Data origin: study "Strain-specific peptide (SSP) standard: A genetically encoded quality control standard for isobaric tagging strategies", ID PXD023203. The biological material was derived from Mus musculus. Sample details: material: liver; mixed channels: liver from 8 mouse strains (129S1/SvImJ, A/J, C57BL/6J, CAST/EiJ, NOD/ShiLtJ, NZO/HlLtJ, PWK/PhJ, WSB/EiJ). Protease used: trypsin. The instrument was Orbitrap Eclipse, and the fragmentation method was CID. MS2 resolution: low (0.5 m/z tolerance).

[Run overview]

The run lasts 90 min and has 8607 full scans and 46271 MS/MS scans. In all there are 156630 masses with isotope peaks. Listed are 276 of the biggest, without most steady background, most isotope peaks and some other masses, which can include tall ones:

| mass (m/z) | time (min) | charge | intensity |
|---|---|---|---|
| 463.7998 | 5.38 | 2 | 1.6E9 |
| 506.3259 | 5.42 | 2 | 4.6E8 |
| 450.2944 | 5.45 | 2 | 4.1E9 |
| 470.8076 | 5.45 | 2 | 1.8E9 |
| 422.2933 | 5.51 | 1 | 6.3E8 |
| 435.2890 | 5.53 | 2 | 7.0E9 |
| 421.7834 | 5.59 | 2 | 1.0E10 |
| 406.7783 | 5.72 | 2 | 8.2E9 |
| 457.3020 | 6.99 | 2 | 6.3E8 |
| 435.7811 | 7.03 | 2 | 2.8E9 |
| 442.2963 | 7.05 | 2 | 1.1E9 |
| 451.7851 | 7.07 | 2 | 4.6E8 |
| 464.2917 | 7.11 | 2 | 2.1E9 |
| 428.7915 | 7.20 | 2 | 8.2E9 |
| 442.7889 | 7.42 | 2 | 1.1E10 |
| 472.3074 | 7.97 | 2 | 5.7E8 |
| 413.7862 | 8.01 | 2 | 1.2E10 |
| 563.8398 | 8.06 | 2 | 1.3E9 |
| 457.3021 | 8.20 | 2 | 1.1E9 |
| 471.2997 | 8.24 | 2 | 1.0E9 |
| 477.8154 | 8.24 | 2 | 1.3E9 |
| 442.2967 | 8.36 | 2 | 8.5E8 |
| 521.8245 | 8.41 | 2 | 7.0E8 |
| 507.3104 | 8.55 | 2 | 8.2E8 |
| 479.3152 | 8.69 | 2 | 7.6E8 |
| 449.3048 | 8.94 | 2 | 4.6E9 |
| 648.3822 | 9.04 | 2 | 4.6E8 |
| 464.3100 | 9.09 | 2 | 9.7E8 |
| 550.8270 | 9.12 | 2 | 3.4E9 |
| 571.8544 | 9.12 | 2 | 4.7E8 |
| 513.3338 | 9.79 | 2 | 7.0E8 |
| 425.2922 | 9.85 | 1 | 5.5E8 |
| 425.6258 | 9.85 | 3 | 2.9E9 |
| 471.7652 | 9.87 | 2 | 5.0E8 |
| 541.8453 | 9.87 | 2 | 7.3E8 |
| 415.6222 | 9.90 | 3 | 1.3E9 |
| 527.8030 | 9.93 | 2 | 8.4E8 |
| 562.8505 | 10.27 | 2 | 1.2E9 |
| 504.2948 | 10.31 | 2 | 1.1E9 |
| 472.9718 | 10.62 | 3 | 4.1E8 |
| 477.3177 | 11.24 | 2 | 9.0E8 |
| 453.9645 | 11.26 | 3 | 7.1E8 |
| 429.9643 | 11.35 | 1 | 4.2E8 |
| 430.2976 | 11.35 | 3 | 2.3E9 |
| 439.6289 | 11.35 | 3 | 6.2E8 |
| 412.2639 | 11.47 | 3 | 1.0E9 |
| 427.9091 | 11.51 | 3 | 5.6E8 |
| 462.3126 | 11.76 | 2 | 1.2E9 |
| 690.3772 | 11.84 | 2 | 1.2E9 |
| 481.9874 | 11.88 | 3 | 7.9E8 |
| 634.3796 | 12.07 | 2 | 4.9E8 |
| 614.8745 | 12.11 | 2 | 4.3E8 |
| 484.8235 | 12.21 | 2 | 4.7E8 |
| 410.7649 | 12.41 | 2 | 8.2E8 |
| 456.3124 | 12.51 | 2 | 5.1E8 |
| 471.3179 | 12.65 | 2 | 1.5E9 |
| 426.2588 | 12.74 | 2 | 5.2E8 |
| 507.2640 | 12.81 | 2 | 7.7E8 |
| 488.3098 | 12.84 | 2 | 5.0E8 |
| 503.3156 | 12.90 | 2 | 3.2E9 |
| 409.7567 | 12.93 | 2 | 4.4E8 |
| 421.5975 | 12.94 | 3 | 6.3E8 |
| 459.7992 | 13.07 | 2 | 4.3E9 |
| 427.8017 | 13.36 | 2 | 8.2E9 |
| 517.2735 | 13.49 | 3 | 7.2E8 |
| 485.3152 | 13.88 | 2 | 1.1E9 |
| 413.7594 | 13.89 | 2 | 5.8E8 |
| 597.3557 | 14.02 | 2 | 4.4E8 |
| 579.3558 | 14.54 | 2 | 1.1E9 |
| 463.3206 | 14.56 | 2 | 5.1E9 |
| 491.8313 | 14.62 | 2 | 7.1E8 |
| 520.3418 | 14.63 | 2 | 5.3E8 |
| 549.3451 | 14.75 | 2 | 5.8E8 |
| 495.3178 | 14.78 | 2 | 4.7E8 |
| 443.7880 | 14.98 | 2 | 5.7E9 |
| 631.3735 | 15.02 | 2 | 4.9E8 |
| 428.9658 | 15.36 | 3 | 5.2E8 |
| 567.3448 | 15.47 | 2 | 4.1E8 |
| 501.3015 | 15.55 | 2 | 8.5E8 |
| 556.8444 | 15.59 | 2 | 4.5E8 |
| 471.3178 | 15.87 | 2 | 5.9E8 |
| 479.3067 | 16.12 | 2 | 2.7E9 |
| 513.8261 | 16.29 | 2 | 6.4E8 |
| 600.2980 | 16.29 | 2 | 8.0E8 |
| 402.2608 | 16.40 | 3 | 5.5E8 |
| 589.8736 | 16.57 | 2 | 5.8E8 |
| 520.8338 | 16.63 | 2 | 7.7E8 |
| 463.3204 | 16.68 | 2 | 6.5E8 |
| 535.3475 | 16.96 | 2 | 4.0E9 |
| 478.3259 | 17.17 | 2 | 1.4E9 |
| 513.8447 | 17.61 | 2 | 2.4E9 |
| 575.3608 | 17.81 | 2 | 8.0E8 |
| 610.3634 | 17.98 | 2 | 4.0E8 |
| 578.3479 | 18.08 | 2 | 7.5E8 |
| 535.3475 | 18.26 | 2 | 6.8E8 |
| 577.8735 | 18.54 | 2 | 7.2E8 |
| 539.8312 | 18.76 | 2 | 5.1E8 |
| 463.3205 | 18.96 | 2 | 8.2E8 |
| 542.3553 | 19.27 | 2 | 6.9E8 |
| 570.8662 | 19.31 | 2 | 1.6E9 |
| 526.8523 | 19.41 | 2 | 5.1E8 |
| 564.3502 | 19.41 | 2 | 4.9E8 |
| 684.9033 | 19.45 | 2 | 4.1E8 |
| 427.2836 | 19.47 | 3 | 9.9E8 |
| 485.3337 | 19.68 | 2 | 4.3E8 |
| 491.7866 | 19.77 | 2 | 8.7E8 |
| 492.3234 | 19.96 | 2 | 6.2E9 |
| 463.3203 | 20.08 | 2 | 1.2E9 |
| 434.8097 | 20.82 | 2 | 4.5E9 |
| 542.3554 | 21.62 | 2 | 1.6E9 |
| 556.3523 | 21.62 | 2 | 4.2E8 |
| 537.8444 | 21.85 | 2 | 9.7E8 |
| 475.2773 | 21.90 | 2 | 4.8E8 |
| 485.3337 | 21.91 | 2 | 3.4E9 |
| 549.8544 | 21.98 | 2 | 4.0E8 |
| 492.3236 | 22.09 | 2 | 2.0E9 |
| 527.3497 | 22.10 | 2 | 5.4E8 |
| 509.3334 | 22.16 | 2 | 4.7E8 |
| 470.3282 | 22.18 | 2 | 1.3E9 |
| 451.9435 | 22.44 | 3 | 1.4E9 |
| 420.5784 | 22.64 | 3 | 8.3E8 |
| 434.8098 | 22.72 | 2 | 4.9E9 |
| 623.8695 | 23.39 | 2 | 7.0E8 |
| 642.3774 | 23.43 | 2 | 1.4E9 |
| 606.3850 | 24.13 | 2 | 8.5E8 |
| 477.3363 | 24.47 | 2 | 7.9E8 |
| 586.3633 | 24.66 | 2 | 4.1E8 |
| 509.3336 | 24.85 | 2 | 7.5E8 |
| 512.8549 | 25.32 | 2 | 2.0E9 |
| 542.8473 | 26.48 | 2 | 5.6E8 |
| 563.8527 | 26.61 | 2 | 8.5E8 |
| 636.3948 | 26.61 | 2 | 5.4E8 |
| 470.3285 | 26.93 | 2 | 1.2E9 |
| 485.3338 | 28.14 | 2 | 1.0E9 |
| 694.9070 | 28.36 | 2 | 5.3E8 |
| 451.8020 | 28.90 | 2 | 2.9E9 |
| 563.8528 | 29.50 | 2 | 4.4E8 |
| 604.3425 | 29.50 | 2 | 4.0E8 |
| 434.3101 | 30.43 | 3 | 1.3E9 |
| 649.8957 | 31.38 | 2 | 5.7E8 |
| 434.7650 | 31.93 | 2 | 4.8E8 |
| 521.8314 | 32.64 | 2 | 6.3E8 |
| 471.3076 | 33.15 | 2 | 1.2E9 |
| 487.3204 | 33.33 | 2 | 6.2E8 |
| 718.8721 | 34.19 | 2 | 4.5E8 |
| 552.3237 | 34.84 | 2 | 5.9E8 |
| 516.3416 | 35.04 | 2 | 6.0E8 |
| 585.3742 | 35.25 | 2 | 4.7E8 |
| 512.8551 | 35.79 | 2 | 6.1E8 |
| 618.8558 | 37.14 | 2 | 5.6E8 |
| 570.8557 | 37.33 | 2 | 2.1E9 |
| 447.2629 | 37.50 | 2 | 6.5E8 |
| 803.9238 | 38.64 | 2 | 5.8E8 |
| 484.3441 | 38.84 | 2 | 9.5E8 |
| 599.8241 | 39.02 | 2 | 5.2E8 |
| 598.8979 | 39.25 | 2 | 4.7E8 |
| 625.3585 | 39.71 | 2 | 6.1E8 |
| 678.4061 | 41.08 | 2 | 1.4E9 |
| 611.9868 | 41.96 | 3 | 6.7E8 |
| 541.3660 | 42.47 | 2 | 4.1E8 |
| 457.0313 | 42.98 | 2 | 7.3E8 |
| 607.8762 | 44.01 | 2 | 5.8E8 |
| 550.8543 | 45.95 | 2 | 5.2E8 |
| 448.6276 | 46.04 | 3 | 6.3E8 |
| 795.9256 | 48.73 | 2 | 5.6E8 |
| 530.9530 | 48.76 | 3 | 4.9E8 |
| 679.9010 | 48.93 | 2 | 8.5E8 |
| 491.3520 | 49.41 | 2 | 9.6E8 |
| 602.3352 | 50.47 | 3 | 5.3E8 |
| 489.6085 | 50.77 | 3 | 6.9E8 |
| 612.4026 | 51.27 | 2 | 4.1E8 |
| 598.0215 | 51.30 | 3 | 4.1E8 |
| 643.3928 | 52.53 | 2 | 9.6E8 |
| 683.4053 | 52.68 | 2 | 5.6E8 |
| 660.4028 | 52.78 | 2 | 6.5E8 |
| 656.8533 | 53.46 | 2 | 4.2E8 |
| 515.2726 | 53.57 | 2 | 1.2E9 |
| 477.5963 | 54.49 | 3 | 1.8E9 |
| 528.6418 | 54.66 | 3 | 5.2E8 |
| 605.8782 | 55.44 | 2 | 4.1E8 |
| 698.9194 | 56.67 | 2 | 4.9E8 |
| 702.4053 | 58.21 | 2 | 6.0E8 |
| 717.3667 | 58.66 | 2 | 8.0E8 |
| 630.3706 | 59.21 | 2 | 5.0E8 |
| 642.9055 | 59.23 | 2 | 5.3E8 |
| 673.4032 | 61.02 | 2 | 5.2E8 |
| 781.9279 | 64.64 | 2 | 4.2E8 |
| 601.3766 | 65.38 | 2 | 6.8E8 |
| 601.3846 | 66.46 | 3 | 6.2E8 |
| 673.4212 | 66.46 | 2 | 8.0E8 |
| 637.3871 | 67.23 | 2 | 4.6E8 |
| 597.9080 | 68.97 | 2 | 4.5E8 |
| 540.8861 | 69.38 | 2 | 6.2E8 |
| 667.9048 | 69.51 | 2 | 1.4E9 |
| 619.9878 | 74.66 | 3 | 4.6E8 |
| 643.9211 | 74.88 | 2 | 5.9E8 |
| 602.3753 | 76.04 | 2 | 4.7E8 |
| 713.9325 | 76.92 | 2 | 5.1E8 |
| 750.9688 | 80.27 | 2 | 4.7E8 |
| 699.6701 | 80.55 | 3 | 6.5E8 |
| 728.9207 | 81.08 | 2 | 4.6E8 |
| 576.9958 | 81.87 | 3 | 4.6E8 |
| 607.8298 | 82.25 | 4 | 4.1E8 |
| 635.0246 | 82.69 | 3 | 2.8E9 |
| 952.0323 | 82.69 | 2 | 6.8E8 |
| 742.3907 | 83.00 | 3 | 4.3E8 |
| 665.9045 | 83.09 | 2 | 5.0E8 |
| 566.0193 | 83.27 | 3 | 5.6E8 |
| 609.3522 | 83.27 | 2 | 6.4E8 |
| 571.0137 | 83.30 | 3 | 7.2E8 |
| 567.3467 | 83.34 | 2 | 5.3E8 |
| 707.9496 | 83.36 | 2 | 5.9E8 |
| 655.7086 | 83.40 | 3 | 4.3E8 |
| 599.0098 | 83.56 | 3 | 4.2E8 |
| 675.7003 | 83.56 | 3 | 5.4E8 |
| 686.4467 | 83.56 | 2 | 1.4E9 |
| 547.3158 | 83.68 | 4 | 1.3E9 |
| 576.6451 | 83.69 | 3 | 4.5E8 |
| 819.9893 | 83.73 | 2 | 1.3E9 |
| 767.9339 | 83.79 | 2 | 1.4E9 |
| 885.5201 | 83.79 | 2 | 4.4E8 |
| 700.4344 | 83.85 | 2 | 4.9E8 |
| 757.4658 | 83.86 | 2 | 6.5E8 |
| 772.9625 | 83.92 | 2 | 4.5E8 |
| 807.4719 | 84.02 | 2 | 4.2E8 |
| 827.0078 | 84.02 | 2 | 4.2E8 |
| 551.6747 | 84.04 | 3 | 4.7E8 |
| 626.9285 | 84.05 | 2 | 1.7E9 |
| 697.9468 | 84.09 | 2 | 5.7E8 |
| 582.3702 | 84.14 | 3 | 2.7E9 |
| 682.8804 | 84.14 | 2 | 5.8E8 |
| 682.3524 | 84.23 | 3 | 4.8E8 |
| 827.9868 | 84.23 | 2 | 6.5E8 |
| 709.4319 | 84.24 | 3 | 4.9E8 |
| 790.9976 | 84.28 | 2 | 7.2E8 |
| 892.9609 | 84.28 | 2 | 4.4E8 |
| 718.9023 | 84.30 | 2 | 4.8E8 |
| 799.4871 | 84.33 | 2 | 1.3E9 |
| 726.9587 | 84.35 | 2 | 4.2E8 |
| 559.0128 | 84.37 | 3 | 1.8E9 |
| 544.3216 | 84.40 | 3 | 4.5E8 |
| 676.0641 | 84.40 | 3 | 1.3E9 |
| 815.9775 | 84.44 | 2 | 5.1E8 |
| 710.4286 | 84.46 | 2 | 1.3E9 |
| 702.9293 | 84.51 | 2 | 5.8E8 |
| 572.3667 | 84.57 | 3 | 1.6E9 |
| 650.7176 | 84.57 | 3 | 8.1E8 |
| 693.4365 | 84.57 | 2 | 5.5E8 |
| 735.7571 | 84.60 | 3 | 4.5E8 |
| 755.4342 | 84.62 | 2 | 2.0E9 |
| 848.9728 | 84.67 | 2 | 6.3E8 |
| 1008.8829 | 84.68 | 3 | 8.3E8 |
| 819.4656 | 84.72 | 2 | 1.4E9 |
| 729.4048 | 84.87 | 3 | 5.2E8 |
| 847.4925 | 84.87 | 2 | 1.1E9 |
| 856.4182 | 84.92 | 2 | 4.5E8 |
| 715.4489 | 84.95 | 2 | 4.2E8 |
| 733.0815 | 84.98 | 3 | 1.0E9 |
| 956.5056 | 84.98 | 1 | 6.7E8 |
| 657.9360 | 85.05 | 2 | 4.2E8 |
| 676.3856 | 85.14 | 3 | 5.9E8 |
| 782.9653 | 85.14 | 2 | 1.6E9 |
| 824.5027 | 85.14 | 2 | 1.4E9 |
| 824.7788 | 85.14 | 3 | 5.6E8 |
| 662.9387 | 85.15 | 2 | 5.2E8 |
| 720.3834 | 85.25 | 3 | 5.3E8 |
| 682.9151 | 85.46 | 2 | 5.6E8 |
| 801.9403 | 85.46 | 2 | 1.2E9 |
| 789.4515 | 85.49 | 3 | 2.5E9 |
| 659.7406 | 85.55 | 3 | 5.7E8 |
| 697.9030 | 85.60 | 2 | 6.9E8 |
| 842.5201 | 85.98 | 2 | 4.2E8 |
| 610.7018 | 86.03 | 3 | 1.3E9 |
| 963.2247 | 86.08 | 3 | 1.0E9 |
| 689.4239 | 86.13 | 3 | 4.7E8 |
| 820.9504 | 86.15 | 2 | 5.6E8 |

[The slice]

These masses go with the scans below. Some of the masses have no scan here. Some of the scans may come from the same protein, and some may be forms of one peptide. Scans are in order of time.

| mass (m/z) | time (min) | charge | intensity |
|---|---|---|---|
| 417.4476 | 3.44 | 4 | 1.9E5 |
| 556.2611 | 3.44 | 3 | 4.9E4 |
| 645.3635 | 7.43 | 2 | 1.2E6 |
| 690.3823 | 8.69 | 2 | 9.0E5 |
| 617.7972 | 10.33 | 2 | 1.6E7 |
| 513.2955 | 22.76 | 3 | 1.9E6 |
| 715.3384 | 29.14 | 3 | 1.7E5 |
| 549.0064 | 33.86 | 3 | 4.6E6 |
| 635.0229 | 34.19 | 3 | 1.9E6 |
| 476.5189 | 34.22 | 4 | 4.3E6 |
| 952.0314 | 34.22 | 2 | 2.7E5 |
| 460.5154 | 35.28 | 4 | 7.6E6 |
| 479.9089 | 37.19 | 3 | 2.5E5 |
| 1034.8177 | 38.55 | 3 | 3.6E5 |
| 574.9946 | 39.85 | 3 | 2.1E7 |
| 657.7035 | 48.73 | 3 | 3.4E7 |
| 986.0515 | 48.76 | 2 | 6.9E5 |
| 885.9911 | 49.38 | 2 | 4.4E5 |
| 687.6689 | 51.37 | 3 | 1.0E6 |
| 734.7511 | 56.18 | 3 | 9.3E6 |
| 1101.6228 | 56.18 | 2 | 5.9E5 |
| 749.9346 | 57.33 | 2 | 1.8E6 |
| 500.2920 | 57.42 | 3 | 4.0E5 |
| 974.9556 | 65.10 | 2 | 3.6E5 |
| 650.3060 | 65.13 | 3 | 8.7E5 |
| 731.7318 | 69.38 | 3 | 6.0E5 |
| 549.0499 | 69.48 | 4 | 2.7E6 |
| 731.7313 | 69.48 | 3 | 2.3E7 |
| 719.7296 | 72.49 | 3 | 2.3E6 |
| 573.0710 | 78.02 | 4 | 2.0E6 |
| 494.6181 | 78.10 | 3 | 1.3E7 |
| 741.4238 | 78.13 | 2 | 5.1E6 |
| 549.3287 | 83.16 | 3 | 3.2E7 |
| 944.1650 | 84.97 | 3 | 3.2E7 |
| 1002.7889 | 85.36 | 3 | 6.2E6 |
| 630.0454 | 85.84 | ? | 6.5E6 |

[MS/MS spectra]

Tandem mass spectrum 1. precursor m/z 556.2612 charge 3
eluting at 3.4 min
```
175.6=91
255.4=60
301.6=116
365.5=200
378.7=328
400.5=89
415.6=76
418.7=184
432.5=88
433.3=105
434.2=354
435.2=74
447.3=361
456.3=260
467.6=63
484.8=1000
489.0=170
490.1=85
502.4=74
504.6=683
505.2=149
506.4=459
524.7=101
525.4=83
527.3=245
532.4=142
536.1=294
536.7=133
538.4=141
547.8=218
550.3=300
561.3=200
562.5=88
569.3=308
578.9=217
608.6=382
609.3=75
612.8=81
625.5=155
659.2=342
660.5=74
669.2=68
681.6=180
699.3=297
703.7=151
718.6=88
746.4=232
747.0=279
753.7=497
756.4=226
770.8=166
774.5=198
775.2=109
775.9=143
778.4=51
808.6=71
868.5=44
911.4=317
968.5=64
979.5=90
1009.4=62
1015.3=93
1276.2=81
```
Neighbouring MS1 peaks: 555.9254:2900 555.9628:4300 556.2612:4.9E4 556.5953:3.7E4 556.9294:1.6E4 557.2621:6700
Interpretation: [TMTpro]-EQHGHDESMHR
Confidence: confident, 99%
Protein: Probable D-lactate dehydrogenase, mitochondrial (Ldhd, Q7TNG8)
Peak labels: b4++ = 378.7 | b1+ = 434.2 | b1+ isotope = 435.2 | b5++ = 447.3 | y7++ = 456.3 | y8++ = 484.8 | b6++ = 504.6 | parent-H2O+++ = 550.3 | b7++ = 569.3 | b8++ = 612.8 | y5+ = 659.2 | b9-H2O++ = 669.2 | b3+ = 699.3 | b10++ = 747.0 | b4+ = 756.4 | y7+ = 911.4 | y8+ = 968.5

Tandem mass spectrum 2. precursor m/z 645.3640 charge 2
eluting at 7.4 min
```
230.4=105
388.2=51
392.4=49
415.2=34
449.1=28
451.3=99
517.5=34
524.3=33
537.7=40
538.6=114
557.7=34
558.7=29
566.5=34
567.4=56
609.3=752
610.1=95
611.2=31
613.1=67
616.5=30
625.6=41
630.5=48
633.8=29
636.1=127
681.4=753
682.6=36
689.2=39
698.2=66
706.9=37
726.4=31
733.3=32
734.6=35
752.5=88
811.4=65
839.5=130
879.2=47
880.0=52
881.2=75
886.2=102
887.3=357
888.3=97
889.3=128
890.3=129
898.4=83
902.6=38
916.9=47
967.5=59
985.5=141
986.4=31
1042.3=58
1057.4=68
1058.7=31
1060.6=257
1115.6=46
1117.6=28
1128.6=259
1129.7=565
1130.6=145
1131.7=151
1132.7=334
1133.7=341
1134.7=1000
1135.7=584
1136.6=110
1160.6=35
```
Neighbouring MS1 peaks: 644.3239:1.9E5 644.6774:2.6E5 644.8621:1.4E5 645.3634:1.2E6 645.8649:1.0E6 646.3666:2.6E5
Interpretation: [TMTpro]-SSSDASK[TMTpro]
Confidence: confident, 99%
Protein: Filamin-B (Flnb, Q80X90)
Peak labels: b1+ = 392.4 | y1+ or a2+ = 451.3 | y2+ = 538.6 | b3+ = 566.5 | y3+ = 609.3 | b4+ = 681.4 | b5-H2O+ = 734.6 | b5+ = 752.5 | b6+ = 839.5 | y6+ = 898.4

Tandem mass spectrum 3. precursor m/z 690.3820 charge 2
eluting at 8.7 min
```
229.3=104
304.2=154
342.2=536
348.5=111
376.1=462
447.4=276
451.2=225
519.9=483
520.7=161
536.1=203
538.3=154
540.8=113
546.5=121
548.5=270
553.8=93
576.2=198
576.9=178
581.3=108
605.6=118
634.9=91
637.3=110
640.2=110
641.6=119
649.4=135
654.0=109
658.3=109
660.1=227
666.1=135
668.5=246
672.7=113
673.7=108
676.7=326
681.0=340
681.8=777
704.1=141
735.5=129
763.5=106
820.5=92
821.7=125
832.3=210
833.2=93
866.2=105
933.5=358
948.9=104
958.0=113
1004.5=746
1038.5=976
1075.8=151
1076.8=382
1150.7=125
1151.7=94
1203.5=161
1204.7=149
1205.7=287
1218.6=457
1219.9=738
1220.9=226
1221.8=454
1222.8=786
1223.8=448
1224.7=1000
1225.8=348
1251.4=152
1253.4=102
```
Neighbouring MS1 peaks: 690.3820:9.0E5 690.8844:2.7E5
Interpretation: [TMTpro]-AATGASGTNAVR
Confidence: confident, 99%
Protein: Probable D-lactate dehydrogenase, mitochondrial (Ldhd, Q7TNG8)
Peak labels: a1+ = 348.5 | b1+ = 376.1 | b2+ = 447.4 | b3+ = 548.5 | b4+ = 605.6 | b5+ = 676.7 | parent-H2O++ = 681.8 | b6+ = 763.5 | b7+ = 820.5 | y9+ = 832.3 | y9+ isotope = 833.2 | y10+ = 933.5 | y11+ = 1004.5 | b11+ = 1205.7

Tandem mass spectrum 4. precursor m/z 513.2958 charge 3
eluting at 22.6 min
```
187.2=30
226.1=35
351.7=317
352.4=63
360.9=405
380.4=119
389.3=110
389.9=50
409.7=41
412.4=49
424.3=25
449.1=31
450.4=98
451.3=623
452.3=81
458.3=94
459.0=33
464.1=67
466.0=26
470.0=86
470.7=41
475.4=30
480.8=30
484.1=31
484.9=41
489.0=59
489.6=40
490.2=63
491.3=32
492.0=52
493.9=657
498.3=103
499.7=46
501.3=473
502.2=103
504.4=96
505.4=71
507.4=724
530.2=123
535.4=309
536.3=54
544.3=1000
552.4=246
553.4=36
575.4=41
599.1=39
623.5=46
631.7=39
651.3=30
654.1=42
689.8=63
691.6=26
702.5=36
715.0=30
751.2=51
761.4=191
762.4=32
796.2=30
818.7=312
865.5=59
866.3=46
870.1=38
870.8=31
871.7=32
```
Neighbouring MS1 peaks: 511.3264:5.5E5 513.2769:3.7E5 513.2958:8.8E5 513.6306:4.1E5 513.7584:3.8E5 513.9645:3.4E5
Interpretation: [TMTpro]-ETPEGPATK[TMTpro]
Confidence: confident, 99%
Protein: Mitochondrial antiviral-signaling protein (Mavs, Q8VCF0)
Peak labels: y4++ = 360.9 | y5-H2O++ = 380.4 | y5++ = 389.3 | y1+ = 451.3 | y1+ isotope = 452.3 | b6++ = 458.3 | b7++ = 493.9 | b2+ = 535.4 | b2+ isotope = 536.3 | b8++ = 544.3 | y2+ = 552.4 | y2+ isotope = 553.4 | y3+ = 623.5 | b4+ = 761.4 | b4+ isotope = 762.4 | b5+ = 818.7

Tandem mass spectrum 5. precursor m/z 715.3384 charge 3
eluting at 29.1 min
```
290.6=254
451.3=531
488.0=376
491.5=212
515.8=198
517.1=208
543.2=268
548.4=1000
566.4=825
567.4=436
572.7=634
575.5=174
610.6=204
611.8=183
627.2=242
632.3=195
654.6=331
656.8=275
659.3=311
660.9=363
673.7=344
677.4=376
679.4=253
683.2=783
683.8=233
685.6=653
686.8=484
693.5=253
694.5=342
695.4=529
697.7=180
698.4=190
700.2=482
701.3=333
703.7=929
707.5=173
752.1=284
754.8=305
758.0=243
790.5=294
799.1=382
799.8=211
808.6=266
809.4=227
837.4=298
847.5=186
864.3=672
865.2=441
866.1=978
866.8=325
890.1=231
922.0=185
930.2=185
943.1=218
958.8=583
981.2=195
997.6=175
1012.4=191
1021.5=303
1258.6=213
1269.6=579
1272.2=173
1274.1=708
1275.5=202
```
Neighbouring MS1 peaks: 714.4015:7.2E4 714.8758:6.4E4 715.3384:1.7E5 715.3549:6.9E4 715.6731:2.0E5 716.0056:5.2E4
Interpretation: NNGQNLDEDLGHC[Carbamidomethyl]EPK[TMTpro]
Confidence: confident, 99%
Protein: GrpE protein homolog 1, mitochondrial (Grpel1, Q99LP6)
Peak labels: y1+ = 451.3 | y5++ = 488.0 | y2+ = 548.4 | b12++ = 654.6 | y3+ = 677.4 | b14++ = 799.1 | y11++ = 809.4 | y4+ = 837.4 | b15++ = 847.5 | y12++ = 866.1 | y13++ = 930.2 | y14++ = 958.8

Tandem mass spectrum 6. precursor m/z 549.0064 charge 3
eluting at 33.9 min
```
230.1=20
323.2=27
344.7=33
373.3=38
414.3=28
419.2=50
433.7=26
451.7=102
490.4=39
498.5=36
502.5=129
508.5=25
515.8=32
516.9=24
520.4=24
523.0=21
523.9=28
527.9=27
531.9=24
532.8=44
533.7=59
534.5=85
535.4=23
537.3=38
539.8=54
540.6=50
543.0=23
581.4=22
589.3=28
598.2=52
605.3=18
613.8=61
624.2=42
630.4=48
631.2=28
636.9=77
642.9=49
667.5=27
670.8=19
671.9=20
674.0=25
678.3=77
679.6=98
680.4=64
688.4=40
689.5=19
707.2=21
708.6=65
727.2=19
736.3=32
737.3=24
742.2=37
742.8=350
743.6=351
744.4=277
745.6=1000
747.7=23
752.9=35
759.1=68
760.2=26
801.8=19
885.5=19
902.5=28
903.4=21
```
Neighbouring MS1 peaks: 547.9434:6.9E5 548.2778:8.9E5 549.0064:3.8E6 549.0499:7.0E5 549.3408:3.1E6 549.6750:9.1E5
Interpretation: [TMTpro]-NPNIPK[TMTpro]PTR
Confidence: leaning, 70%
Also possible: something unlisted [doubtful, 30%]
Protein: Carnitine O-palmitoyltransferase 1, liver isoform (Cpt1a, P97742), if the peptide is right
Peak labels: y3+ = 373.3 | b1+ = 419.2 | y5++ = 451.7 | b3+ = 630.4 | b4+ = 743.6 | y5+ = 902.5

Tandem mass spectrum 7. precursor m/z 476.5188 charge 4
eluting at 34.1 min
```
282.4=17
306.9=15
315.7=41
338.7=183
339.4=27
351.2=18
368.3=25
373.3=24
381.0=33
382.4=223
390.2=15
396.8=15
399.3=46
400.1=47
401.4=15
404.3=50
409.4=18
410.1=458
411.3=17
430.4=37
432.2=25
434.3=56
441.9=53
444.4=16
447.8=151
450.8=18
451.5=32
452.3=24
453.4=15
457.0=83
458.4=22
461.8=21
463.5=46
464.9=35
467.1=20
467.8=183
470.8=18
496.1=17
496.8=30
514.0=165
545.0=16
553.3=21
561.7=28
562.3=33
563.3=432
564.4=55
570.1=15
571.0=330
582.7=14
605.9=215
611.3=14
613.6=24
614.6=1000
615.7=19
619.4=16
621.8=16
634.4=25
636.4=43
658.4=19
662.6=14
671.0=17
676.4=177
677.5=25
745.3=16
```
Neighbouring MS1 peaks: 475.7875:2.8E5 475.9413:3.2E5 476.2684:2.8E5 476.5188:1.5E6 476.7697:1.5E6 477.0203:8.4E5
Interpretation: [TMTpro]-EEISNNNPHLK[TMTpro]
Confidence: confident, 99%
Protein: GrpE protein homolog 1, mitochondrial (Grpel1, Q99LP6)
Peak labels: b3++ = 338.7 | b4++ = 382.4 | y8+++ = 410.1 | y9+++ or y5-H2O++ = 447.8 | y5++ = 457.0 | y6++ = 514.0 | b2+ = 563.3 | y7++ = 571.0 | y8++ = 614.6 | b3+ = 676.4 | b3+ isotope = 677.5

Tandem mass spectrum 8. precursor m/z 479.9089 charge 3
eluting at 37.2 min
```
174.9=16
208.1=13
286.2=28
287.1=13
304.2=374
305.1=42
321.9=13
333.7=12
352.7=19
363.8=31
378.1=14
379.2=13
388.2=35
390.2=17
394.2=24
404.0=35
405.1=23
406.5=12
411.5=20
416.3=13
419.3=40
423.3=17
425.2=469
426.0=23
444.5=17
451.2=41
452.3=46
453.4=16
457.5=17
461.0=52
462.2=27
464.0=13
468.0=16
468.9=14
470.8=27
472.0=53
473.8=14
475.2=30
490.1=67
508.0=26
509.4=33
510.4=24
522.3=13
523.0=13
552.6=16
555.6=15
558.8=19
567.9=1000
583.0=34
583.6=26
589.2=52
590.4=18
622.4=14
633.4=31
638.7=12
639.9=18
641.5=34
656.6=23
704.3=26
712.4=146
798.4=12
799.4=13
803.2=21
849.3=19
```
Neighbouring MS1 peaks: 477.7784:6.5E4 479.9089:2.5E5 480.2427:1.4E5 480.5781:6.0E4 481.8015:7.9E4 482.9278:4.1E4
Interpretation: [TMTpro]-FMEHVADER
Confidence: confident, 99%
Protein: UbiE1 (Tmt1a, Q1XG79)
Peak labels: y2+ = 304.2 | y6++ = 363.8 | b4++ = 425.2 | b1+ = 452.3 | b1+ isotope = 453.4 | y4+ = 490.1 | b7++ = 567.9 | y5+ = 589.2 | y5+ isotope = 590.4 | b3+ = 712.4

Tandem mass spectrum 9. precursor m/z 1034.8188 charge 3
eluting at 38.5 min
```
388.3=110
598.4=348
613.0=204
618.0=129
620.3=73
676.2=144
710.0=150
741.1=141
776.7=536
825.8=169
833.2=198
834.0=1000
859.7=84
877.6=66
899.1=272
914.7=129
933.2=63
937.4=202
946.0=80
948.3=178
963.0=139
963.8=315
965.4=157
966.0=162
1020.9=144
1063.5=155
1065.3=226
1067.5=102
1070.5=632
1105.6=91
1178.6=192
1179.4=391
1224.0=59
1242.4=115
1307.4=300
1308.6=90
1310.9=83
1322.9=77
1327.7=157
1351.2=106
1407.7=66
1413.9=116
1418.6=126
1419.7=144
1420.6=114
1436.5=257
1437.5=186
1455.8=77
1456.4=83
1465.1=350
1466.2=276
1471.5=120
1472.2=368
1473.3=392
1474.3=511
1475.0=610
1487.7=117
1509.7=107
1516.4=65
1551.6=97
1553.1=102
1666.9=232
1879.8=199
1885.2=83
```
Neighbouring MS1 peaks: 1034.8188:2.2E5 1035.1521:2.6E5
Interpretation: [TMTpro]-K[TMTpro]VEEEQEADEEDVSEEEAEDR
Confidence: confident, 99%
Protein: Thioredoxin-related transmembrane protein 1 (Tmx1, Q8VBT0)
Peak labels: y12-H2O++ = 710.0 | b7++ = 741.1 | y13++ or b8++ = 776.7 | b9++ = 834.0 | y7+ = 877.6 | b11++ = 963.0 | b12++ = 1020.9 | y9+ = 1063.5 | b13++ = 1070.5 | b5+ = 1224.0 | b16++ = 1242.4 | b17++ or y11+ = 1307.4 | y12-H2O+ = 1418.6 | y12+ = 1436.5 | y12+ isotope = 1437.5 | b20-H2O++ = 1455.8 | b20++ = 1465.1 | y13+ = 1551.6 | b9+ = 1666.9 | y16+ = 1879.8

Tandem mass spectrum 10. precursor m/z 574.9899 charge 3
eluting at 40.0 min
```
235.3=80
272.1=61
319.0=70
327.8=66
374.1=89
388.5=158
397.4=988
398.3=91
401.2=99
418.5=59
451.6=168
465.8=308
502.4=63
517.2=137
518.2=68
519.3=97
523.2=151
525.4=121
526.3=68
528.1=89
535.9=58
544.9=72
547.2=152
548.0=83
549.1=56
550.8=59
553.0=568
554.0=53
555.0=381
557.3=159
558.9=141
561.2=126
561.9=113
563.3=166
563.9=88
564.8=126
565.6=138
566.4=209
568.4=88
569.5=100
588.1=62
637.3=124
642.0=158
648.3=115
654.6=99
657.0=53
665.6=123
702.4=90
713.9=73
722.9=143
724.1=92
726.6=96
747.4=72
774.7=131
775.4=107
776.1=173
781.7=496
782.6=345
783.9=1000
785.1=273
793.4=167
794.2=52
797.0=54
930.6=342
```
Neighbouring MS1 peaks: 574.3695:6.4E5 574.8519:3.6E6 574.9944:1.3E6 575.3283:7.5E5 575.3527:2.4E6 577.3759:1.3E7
Interpretation: [TMTpro]-LVHFEPHMRPR
Confidence: confident, 99%
Protein: Mitochondrial amidoxime-reducing component 1 (Mtarc1, Q9CW42)
Peak labels: y2+ = 272.1 | b3++ = 327.8 | y6++ = 397.4 | b4++ = 401.2 | b5++ = 465.8 | b2+ = 517.2 | b8++ = 648.3 | b9++ = 726.6 | y6+ = 793.4 | y6+ isotope = 794.2 | b5+ = 930.6

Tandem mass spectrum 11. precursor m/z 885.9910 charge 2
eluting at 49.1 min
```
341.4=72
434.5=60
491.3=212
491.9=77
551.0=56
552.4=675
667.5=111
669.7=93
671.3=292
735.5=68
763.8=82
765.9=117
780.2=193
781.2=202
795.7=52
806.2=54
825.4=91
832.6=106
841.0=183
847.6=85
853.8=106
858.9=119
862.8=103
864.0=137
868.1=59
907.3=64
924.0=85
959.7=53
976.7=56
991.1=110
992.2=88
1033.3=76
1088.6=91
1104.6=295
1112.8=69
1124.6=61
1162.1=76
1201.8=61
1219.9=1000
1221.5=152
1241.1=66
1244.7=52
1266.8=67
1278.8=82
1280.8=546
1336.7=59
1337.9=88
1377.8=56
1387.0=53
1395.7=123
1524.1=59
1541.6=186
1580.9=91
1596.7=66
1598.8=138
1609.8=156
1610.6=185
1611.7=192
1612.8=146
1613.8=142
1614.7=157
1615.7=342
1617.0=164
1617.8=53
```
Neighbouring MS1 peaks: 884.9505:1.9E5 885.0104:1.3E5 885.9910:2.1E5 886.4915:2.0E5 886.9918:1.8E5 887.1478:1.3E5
Interpretation: no reliable match

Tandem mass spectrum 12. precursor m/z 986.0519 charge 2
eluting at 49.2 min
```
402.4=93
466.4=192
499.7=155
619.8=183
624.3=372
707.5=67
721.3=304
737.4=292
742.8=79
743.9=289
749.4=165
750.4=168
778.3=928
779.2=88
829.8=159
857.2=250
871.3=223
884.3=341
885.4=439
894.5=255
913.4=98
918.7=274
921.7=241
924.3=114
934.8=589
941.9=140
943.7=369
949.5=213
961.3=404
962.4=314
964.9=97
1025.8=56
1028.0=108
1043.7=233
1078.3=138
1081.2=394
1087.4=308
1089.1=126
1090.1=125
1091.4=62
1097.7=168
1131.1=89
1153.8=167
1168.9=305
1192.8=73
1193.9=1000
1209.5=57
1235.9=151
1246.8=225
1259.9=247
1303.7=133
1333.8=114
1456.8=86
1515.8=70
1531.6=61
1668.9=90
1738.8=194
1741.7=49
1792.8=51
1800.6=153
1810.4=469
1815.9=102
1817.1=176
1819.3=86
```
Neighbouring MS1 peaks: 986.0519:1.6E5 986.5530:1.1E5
Interpretation: [TMTpro]-K[TMTpro]FPPDGSAPYGAR
Confidence: fairly confident, 95%
Protein: Fructose-1,6-bisphosphatase 1 (Fbp1, Q9QXD6)
Peak labels: y7+ = 721.3 | b1+ = 737.4 | y8+ = 778.3 | y8+ isotope = 779.2 | b2+ = 884.3 | y11+ = 1087.4 | b5+ = 1193.9 | b10+ = 1668.9

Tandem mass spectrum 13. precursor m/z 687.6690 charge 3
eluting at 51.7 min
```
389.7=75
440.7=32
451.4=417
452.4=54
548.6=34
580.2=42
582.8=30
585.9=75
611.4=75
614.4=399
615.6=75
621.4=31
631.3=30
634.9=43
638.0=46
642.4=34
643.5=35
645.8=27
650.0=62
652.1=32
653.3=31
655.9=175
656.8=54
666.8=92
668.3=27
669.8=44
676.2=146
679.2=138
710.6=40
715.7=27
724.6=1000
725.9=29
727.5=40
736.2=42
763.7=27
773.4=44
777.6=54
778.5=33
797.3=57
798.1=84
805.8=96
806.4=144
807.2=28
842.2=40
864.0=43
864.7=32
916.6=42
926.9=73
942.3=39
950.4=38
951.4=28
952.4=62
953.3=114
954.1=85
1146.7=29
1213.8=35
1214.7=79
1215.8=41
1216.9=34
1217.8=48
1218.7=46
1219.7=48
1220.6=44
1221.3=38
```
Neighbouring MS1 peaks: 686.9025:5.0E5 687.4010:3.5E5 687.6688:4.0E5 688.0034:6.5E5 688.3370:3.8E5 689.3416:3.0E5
Interpretation: [TMTpro]-TC[Carbamidomethyl]SC[Carbamidomethyl]LDENYYK[TMTpro]
Confidence: confident, 98%
Protein: Homogentisate 1,2-dioxygenase (Hgd, O09173)
Peak labels: y1+ = 451.4 | y1+ isotope = 452.4 | y2+ = 614.4 | b9++ = 724.6 | y3+ = 777.6 | y3+ isotope = 778.5 | b10++ = 805.8

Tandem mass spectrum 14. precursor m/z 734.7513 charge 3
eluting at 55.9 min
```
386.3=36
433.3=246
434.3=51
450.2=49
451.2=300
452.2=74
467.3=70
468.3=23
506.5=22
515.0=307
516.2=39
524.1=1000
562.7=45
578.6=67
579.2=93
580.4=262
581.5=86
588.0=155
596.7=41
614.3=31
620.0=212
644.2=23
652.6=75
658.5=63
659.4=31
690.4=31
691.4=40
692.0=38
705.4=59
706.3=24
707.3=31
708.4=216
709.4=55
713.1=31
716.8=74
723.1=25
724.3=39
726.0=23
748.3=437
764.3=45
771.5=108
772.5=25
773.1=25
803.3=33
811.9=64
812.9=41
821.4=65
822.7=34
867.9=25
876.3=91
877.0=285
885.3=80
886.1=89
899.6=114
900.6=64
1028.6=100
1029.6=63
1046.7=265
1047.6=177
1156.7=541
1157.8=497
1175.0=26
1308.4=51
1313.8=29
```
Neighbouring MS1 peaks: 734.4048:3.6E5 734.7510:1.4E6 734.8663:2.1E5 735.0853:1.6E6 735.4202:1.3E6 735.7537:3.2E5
Interpretation: [TMTpro]-QPQLQEQPQLQEK[TMTpro]
Confidence: fairly confident, 90%
Peak labels: b1+ = 433.3 | y1+ = 451.2 | y1+ isotope = 452.2 | b6++ = 515.0 | y6++ = 524.1 | y2+ = 580.4 | y2+ isotope = 581.5 | y7++ = 588.0 | y8++ = 652.6 | b3+ = 658.5 | b3+ isotope = 659.4 | y3+ = 708.4 | y3+ isotope = 709.4 | b10++ = 748.3 | b4+ = 771.5 | b4+ isotope = 772.5 | y10++ = 773.1 | b5+ = 899.6 | b5+ isotope = 900.6 | b6+ = 1028.6 | y6+ = 1046.7 | y6+ isotope = 1047.6 | b7+ = 1156.7 | b7+ isotope = 1157.8

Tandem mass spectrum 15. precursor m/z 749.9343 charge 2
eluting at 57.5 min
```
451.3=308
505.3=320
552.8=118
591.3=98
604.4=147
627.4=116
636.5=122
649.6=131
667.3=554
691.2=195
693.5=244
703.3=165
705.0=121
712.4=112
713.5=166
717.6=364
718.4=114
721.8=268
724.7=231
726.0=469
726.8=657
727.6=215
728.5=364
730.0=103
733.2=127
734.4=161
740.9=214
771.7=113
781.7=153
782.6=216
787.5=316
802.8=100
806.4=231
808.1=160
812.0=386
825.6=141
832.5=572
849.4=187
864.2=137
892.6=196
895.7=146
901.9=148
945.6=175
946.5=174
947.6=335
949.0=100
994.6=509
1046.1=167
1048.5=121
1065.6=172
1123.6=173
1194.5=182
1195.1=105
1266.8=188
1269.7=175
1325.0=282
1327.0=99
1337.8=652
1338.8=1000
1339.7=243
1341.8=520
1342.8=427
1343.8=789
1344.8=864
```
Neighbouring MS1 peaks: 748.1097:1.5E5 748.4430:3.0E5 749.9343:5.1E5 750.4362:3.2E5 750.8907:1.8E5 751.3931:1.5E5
Interpretation: [TMTpro]-AEVLDS[Formyl]TK[TMTpro]
Confidence: fairly confident, 85%
Also possible: something unlisted [doubtful, 15%]
Protein: Cytochrome b-c1 complex subunit Rieske, mitochondrial (Uqcrfs1, Q9CR68)
Peak labels: y1+ = 451.3 | b2+ = 505.3 | b3+ = 604.4 | y3+ = 667.3 | b4+ = 717.6 | parent-H2O++ = 740.9 | y4+ = 782.6 | b5+ = 832.5 | b6+ = 947.6 | y6+ = 994.6 | b7+ = 1048.5 | y7+ = 1123.6

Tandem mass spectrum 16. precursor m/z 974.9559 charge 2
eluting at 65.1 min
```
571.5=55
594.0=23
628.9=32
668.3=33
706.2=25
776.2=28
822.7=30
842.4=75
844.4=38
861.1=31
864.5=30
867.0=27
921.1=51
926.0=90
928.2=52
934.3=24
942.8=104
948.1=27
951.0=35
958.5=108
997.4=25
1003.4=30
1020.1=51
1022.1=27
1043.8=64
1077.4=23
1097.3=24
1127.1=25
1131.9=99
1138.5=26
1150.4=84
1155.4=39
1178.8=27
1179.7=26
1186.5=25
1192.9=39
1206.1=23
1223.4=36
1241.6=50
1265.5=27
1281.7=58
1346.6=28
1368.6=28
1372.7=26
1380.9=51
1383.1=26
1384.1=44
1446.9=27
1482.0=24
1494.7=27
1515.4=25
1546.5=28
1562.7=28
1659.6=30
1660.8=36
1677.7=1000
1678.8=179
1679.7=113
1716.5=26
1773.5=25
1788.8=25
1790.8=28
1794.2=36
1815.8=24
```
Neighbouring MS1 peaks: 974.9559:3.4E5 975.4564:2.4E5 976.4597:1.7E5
Interpretation: [TMTpro]-YISGFGNECASEDPR
Confidence: confident, 99%
Protein: Homogentisate 1,2-dioxygenase (Hgd, O09173)
Peak labels: b3+ = 668.3 | y9-NH3+ = 1003.4 | y10+ = 1077.4 | y12+ = 1281.7 | b10+ = 1346.6 | y13+ = 1368.6 | b12+ = 1562.7 | b13-NH3+ = 1660.8 | b13+ = 1677.7 | b13+ isotope = 1678.8

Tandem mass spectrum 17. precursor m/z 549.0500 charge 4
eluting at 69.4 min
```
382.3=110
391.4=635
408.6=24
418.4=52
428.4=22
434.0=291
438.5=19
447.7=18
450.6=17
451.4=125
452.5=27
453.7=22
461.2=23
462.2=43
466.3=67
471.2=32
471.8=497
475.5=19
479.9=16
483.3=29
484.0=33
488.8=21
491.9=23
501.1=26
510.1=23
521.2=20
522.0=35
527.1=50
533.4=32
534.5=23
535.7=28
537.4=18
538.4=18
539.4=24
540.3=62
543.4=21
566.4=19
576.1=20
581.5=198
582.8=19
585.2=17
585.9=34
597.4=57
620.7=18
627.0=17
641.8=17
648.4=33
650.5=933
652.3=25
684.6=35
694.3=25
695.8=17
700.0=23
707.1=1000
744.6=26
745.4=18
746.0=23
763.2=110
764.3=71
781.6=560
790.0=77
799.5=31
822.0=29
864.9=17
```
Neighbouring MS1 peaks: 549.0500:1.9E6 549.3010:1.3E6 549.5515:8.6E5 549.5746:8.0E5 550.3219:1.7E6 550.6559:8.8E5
Interpretation: [TMTpro]-VLSRPNAQELPSMYQR
Confidence: fairly confident, 90%
Protein: Prohibitin-2 (Phb2, O35129)
Peak labels: y6++ = 391.4 | y4+ = 597.4 | b9++ = 650.5 | y5+ = 684.6 | b10++ = 707.1 | y6+ = 781.6

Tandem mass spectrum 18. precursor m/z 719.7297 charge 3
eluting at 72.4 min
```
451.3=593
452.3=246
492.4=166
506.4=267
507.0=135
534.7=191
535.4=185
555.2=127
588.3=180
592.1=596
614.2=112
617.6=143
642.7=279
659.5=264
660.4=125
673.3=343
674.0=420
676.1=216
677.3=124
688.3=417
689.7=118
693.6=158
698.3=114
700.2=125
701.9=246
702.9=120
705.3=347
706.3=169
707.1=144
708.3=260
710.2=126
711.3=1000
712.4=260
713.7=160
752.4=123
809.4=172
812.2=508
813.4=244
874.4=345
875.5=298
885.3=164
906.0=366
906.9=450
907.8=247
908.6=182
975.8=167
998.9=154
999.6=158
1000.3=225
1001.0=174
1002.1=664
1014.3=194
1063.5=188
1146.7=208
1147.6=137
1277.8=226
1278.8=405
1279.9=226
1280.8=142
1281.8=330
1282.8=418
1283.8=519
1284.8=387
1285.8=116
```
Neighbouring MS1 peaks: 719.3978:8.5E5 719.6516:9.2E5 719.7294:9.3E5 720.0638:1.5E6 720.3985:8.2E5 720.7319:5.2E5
Interpretation: [TMTpro]-NVVAWHGNYTPYK[TMTpro]
Confidence: confident, 99%
Protein: Homogentisate 1,2-dioxygenase (Hgd, O09173)
Peak labels: y1+ = 451.3 | y1+ isotope = 452.3 | b6++ = 506.4 | b7++ = 534.7 | b8++ = 592.1 | y2+ = 614.2 | y8++ = 642.7 | b9++ = 673.3 | b4+ = 688.3 | y3+ = 711.3 | y3+ isotope = 712.4 | parent-H2O+++ = 713.7 | y4+ = 812.2 | y4+ isotope = 813.4 | b5+ = 874.4 | y7+ = 1146.7 | y7+ isotope = 1147.6 | y8+ = 1283.8 | y8+ isotope = 1284.8

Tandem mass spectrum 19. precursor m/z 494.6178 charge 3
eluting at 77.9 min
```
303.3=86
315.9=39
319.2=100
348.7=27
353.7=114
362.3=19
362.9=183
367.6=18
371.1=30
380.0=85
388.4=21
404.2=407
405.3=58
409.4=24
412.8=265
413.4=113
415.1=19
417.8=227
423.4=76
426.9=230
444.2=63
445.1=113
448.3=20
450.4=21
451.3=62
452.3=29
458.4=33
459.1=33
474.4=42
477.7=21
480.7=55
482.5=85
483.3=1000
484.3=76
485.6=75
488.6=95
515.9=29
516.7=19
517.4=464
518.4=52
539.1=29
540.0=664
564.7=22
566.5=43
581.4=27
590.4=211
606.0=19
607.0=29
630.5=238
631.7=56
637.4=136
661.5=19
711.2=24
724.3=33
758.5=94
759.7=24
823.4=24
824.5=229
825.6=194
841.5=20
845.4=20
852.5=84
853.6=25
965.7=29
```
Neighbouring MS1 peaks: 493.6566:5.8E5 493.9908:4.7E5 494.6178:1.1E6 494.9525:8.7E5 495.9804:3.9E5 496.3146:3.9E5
Interpretation: [TMTpro]-FNASQLITQR
Confidence: confident, 99%
Protein: Prohibitin-2 (Phb2, O35129)
Peak labels: y2+ = 303.3 | y5++ = 315.9 | b3++ = 319.2 | b4++ = 362.9 | y6++ = 380.0 | y3+ = 404.2 | y3+ isotope = 405.3 | b5-H2O++ = 417.8 | y7++ = 423.4 | b5++ = 426.9 | b6++ = 483.3 | y9++ = 515.9 | y4+ = 517.4 | y4+ isotope = 518.4 | b7++ = 540.0 | b2+ = 566.5 | b8++ = 590.4 | y5+ = 630.5 | y5+ isotope = 631.7 | b3+ = 637.4 | y6+ = 758.5 | b5+ = 852.5 | b5+ isotope = 853.6 | b6+ = 965.7

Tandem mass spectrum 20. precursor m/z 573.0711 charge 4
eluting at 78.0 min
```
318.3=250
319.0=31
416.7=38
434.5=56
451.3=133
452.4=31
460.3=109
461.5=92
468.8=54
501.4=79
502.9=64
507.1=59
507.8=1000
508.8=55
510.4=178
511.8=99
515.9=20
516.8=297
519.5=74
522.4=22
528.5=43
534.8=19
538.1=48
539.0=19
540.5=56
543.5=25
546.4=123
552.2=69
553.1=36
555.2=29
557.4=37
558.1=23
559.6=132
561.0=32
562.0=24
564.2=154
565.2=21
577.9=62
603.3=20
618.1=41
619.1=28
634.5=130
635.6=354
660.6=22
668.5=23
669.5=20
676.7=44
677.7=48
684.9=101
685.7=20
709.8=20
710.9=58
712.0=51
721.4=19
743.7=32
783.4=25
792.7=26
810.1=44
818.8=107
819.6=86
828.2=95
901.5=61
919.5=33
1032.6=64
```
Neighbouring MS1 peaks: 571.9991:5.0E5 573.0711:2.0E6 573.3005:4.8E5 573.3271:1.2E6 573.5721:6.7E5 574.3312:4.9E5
Interpretation: [TMTpro]-STAAMTSTVLTNTAPSK[TMTpro]
Confidence: confident, 99%
Protein: Mitochondrial antiviral-signaling protein (Mavs, Q8VCF0)
Peak labels: y3++ or b4++ = 318.3 | y1+ = 451.3 | y1+ isotope = 452.4 | y7++ = 511.8 | b3-H2O+ = 546.4 | y8-H2O++ = 559.6 | b3+ = 564.2 | b3+ isotope = 565.2 | y9++ = 618.1 | b10++ = 634.5 | y3+ = 635.6 | y10++ = 668.5 | b11++ = 684.9 | y13++ or b14++ = 828.2

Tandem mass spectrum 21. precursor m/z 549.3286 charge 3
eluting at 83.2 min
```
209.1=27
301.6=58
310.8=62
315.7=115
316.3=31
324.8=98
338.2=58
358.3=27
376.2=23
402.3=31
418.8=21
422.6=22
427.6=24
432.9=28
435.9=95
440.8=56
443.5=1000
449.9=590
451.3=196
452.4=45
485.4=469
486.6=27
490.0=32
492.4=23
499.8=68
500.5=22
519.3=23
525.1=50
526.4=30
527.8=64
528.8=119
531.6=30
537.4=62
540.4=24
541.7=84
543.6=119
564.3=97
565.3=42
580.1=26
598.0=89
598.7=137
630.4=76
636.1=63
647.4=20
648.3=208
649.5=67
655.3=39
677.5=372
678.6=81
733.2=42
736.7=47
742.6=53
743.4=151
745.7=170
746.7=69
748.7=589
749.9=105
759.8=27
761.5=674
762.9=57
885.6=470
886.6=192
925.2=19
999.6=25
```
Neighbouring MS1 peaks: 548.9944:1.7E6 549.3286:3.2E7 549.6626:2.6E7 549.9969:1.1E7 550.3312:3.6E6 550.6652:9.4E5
Interpretation: [TMTpro]-AGNTIHAILLYR
Confidence: confident, 99%
Protein: Carnitine O-palmitoyltransferase 1, liver isoform (Cpt1a, P97742)
Peak labels: b4++ = 324.8 | y2+ = 338.2 | b1+ = 376.2 | y7++ = 443.5 | b6++ = 449.9 | y3+ = 451.3 | y3+ isotope = 452.4 | b7++ = 485.4 | y8++ = 499.8 | a3+ = 519.3 | parent-H2O+++ = 543.6 | y4+ = 564.3 | y4+ isotope = 565.3 | b9++ or y10-H2O++ = 598.7 | b4-H2O+ = 630.4 | y11++ = 636.1 | b4+ = 648.3 | b4+ isotope = 649.5 | y5+ = 677.5 | y5+ isotope = 678.6 | b5-H2O+ = 743.4 | y6+ = 748.7 | b5+ = 761.5 | y7+ = 885.6 | y7+ isotope = 886.6

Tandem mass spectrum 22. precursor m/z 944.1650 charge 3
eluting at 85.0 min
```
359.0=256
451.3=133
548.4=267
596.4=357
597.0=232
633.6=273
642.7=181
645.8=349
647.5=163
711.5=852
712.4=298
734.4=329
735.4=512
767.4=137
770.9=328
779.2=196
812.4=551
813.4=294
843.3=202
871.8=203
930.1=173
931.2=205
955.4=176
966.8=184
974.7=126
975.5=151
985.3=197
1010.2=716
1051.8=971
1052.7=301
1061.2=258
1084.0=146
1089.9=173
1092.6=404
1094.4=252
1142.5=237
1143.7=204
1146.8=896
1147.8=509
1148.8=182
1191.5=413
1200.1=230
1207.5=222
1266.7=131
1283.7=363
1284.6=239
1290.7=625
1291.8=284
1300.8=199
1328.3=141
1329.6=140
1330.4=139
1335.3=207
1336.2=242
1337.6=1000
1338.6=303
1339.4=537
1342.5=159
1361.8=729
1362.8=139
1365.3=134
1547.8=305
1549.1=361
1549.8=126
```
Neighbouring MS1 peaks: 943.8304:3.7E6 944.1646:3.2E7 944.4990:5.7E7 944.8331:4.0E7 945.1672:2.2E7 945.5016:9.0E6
Against scan 18, the neutral mass is about 673.31 Da heavier. The peaks in common include that scan's y1+, y3+, y4+, y7+, y8+ and y8++. Shifted by that mass, divided by the ion's charge: that scan's b4+ to 1361.8 (b10+ here), b5+ to 1547.8 (b11+ here), b6++ to 843.3 (b12++ here), b7++ to 871.8 (b13++ here), b9++ to 1010.2 (b15++ here).
Interpretation: [TMTpro]-QDVSPFNVVAWHGNYTPYK[TMTpro]
Confidence: confident, 99%
Protein: Homogentisate 1,2-dioxygenase (Hgd, O09173)
Peak labels: y1+ = 451.3 | b2+ = 548.4 | y2-H2O+ or b8++ = 596.4 | y8++ = 642.7 | b9++ = 645.8 | b3+ = 647.5 | y3+ = 711.5 | y3+ isotope = 712.4 | b4+ = 734.4 | y9++ = 735.4 | y10++ = 770.9 | y4+ = 812.4 | b12++ = 843.3 | b13++ = 871.8 | y5+ = 975.5 | b15++ = 1010.2 | b7+ or y16++ = 1092.6 | y17++ = 1142.5 | y7+ = 1146.8 | y7+ isotope = 1147.8 | b8+ = 1191.5 | y18++ = 1200.1 | y8-NH3+ = 1266.7 | y8+ = 1283.7 | y8+ isotope = 1284.6 | b9+ = 1290.7 | b9+ isotope = 1291.8 | b10+ = 1361.8 | b10+ isotope = 1362.8 | b11+ = 1547.8

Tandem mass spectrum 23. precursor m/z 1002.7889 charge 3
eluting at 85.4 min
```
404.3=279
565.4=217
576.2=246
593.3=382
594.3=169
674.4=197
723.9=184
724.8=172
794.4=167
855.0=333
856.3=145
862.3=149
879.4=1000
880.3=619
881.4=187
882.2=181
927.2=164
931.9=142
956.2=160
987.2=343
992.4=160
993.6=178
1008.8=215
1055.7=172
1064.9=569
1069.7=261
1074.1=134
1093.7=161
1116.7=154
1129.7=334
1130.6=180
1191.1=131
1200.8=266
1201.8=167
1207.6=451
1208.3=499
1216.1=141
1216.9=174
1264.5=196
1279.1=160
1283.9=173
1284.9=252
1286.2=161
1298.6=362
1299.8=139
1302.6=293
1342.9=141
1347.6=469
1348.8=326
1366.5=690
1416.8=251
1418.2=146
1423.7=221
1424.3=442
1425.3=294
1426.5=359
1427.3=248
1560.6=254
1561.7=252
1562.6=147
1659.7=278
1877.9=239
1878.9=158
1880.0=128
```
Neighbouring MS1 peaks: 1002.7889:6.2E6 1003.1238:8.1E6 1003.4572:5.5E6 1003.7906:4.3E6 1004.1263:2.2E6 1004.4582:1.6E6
Interpretation: [TMTpro]-VGDSMSMGNDFDVFAHIGNDTSETR
Confidence: confident, 99%
Protein: Protein-glutamine gamma-glutamyltransferase 2 (Tgm2, P21981)
Peak labels: b1+ = 404.3 | y10++ = 565.4 | b3+ or y5-NH3+ = 576.2 | y5+ = 593.3 | y5+ isotope = 594.3 | y12++ = 674.4 | y13++ = 723.9 | b5+ = 794.4 | y15++ = 855.0 | y8+ = 879.4 | y8+ isotope = 880.3 | y9+ = 992.4 | b17-H2O++ = 1055.7 | b17++ = 1064.9 | b8+ = 1069.7 | y10+ = 1129.7 | y10+ isotope = 1130.6 | y11+ = 1200.8 | y11+ isotope = 1201.8 | b20++ = 1207.6 | y22++ = 1216.1 | y23-H2O++ = 1264.5 | b10+ = 1298.6 | b10+ isotope = 1299.8 | y12+ = 1347.6 | y12+ isotope = 1348.8 | b23++ = 1366.5 | b24++ = 1416.8 | b12+ = 1560.6 | b13+ = 1659.7 | b15+ = 1877.9 | b15+ isotope = 1878.9

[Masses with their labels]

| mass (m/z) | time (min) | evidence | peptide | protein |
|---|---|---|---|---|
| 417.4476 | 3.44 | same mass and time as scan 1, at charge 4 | [TMTpro]-EQHGHDESMHR | Ldhd |
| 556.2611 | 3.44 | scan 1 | [TMTpro]-EQHGHDESMHR | Ldhd |
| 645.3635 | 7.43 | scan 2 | [TMTpro]-SSSDASK[TMTpro] | Flnb |
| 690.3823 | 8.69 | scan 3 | [TMTpro]-AATGASGTNAVR | Ldhd |
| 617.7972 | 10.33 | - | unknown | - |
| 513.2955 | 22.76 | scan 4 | [TMTpro]-ETPEGPATK[TMTpro] | Mavs |
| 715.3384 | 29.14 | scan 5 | NNGQNLDEDLGHC[Carbamidomethyl]EPK[TMTpro] | Grpel1 |
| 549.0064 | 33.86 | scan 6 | [TMTpro]-NPNIPK[TMTpro]PTR (uncertain) | Cpt1a, if the peptide is right |
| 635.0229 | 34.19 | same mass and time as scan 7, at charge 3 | [TMTpro]-EEISNNNPHLK[TMTpro] | Grpel1 |
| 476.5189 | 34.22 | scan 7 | [TMTpro]-EEISNNNPHLK[TMTpro] | Grpel1 |
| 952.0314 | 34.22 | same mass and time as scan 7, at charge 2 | [TMTpro]-EEISNNNPHLK[TMTpro] | Grpel1 |
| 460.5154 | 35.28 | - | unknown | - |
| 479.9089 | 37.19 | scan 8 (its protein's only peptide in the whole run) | [TMTpro]-FMEHVADER | Tmt1a (rests on one peptide) |
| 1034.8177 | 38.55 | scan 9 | [TMTpro]-K[TMTpro]VEEEQEADEEDVSEEEAEDR | Tmx1 |
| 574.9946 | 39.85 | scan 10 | [TMTpro]-LVHFEPHMRPR | Mtarc1 |
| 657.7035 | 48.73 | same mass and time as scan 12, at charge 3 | [TMTpro]-K[TMTpro]FPPDGSAPYGAR | Fbp1 |
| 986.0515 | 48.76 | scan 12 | [TMTpro]-K[TMTpro]FPPDGSAPYGAR | Fbp1 |
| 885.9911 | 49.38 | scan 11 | unknown | - |
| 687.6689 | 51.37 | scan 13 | [TMTpro]-TC[Carbamidomethyl]SC[Carbamidomethyl]LDENYYK[TMTpro] | Hgd |
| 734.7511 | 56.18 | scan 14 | [TMTpro]-QPQLQEQPQLQEK[TMTpro] | - |
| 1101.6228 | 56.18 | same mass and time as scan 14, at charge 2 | [TMTpro]-QPQLQEQPQLQEK[TMTpro] | - |
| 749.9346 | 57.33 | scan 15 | [TMTpro]-AEVLDS[Formyl]TK[TMTpro] | Uqcrfs1 |
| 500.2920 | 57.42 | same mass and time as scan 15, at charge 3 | [TMTpro]-AEVLDS[Formyl]TK[TMTpro] | Uqcrfs1 |
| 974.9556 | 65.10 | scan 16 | [TMTpro]-YISGFGNECASEDPR | Hgd |
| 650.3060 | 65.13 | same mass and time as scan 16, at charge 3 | [TMTpro]-YISGFGNECASEDPR | Hgd |
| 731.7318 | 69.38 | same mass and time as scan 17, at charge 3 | [TMTpro]-VLSRPNAQELPSMYQR | Phb2 |
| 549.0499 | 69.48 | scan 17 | [TMTpro]-VLSRPNAQELPSMYQR | Phb2 |
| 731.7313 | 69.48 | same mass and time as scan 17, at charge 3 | [TMTpro]-VLSRPNAQELPSMYQR | Phb2 |
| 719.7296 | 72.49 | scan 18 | [TMTpro]-NVVAWHGNYTPYK[TMTpro] | Hgd |
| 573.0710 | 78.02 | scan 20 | [TMTpro]-STAAMTSTVLTNTAPSK[TMTpro] | Mavs |
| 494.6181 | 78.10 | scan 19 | [TMTpro]-FNASQLITQR | Phb2 |
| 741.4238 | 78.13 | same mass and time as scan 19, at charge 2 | [TMTpro]-FNASQLITQR | Phb2 |
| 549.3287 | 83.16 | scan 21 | [TMTpro]-AGNTIHAILLYR | Cpt1a |
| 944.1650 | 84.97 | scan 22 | [TMTpro]-QDVSPFNVVAWHGNYTPYK[TMTpro] | Hgd |
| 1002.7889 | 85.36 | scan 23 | [TMTpro]-VGDSMSMGNDFDVFAHIGNDTSETR | Tgm2 |
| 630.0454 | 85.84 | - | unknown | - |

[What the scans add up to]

- Scans 1 and 3: 2 peptides of Probable D-lactate dehydrogenase, mitochondrial (Ldhd, Q7TNG8). These scans cover residues 52-62 and 168-179 of its 484 residues.
- Scans 4 and 20: 2 peptides of Mitochondrial antiviral-signaling protein (Mavs, Q8VCF0). These scans cover residues 309-325 and 363-371 of its 503 residues.
- Scans 5 and 7: 2 peptides of GrpE protein homolog 1, mitochondrial (Grpel1, Q99LP6). These scans cover residues 35-50 and 128-138 of its 217 residues.
- Scans 13, 16, 18 and 22: 4 peptides of Homogentisate 1,2-dioxygenase (Hgd, O09173). These scans cover residues 6-20, 258-276 and 415-425 of its 445 residues.
- Scans 17 and 19: 2 peptides of Prohibitin-2 (Phb2, O35129). These scans cover residues 108-123 and 148-157 of its 299 residues.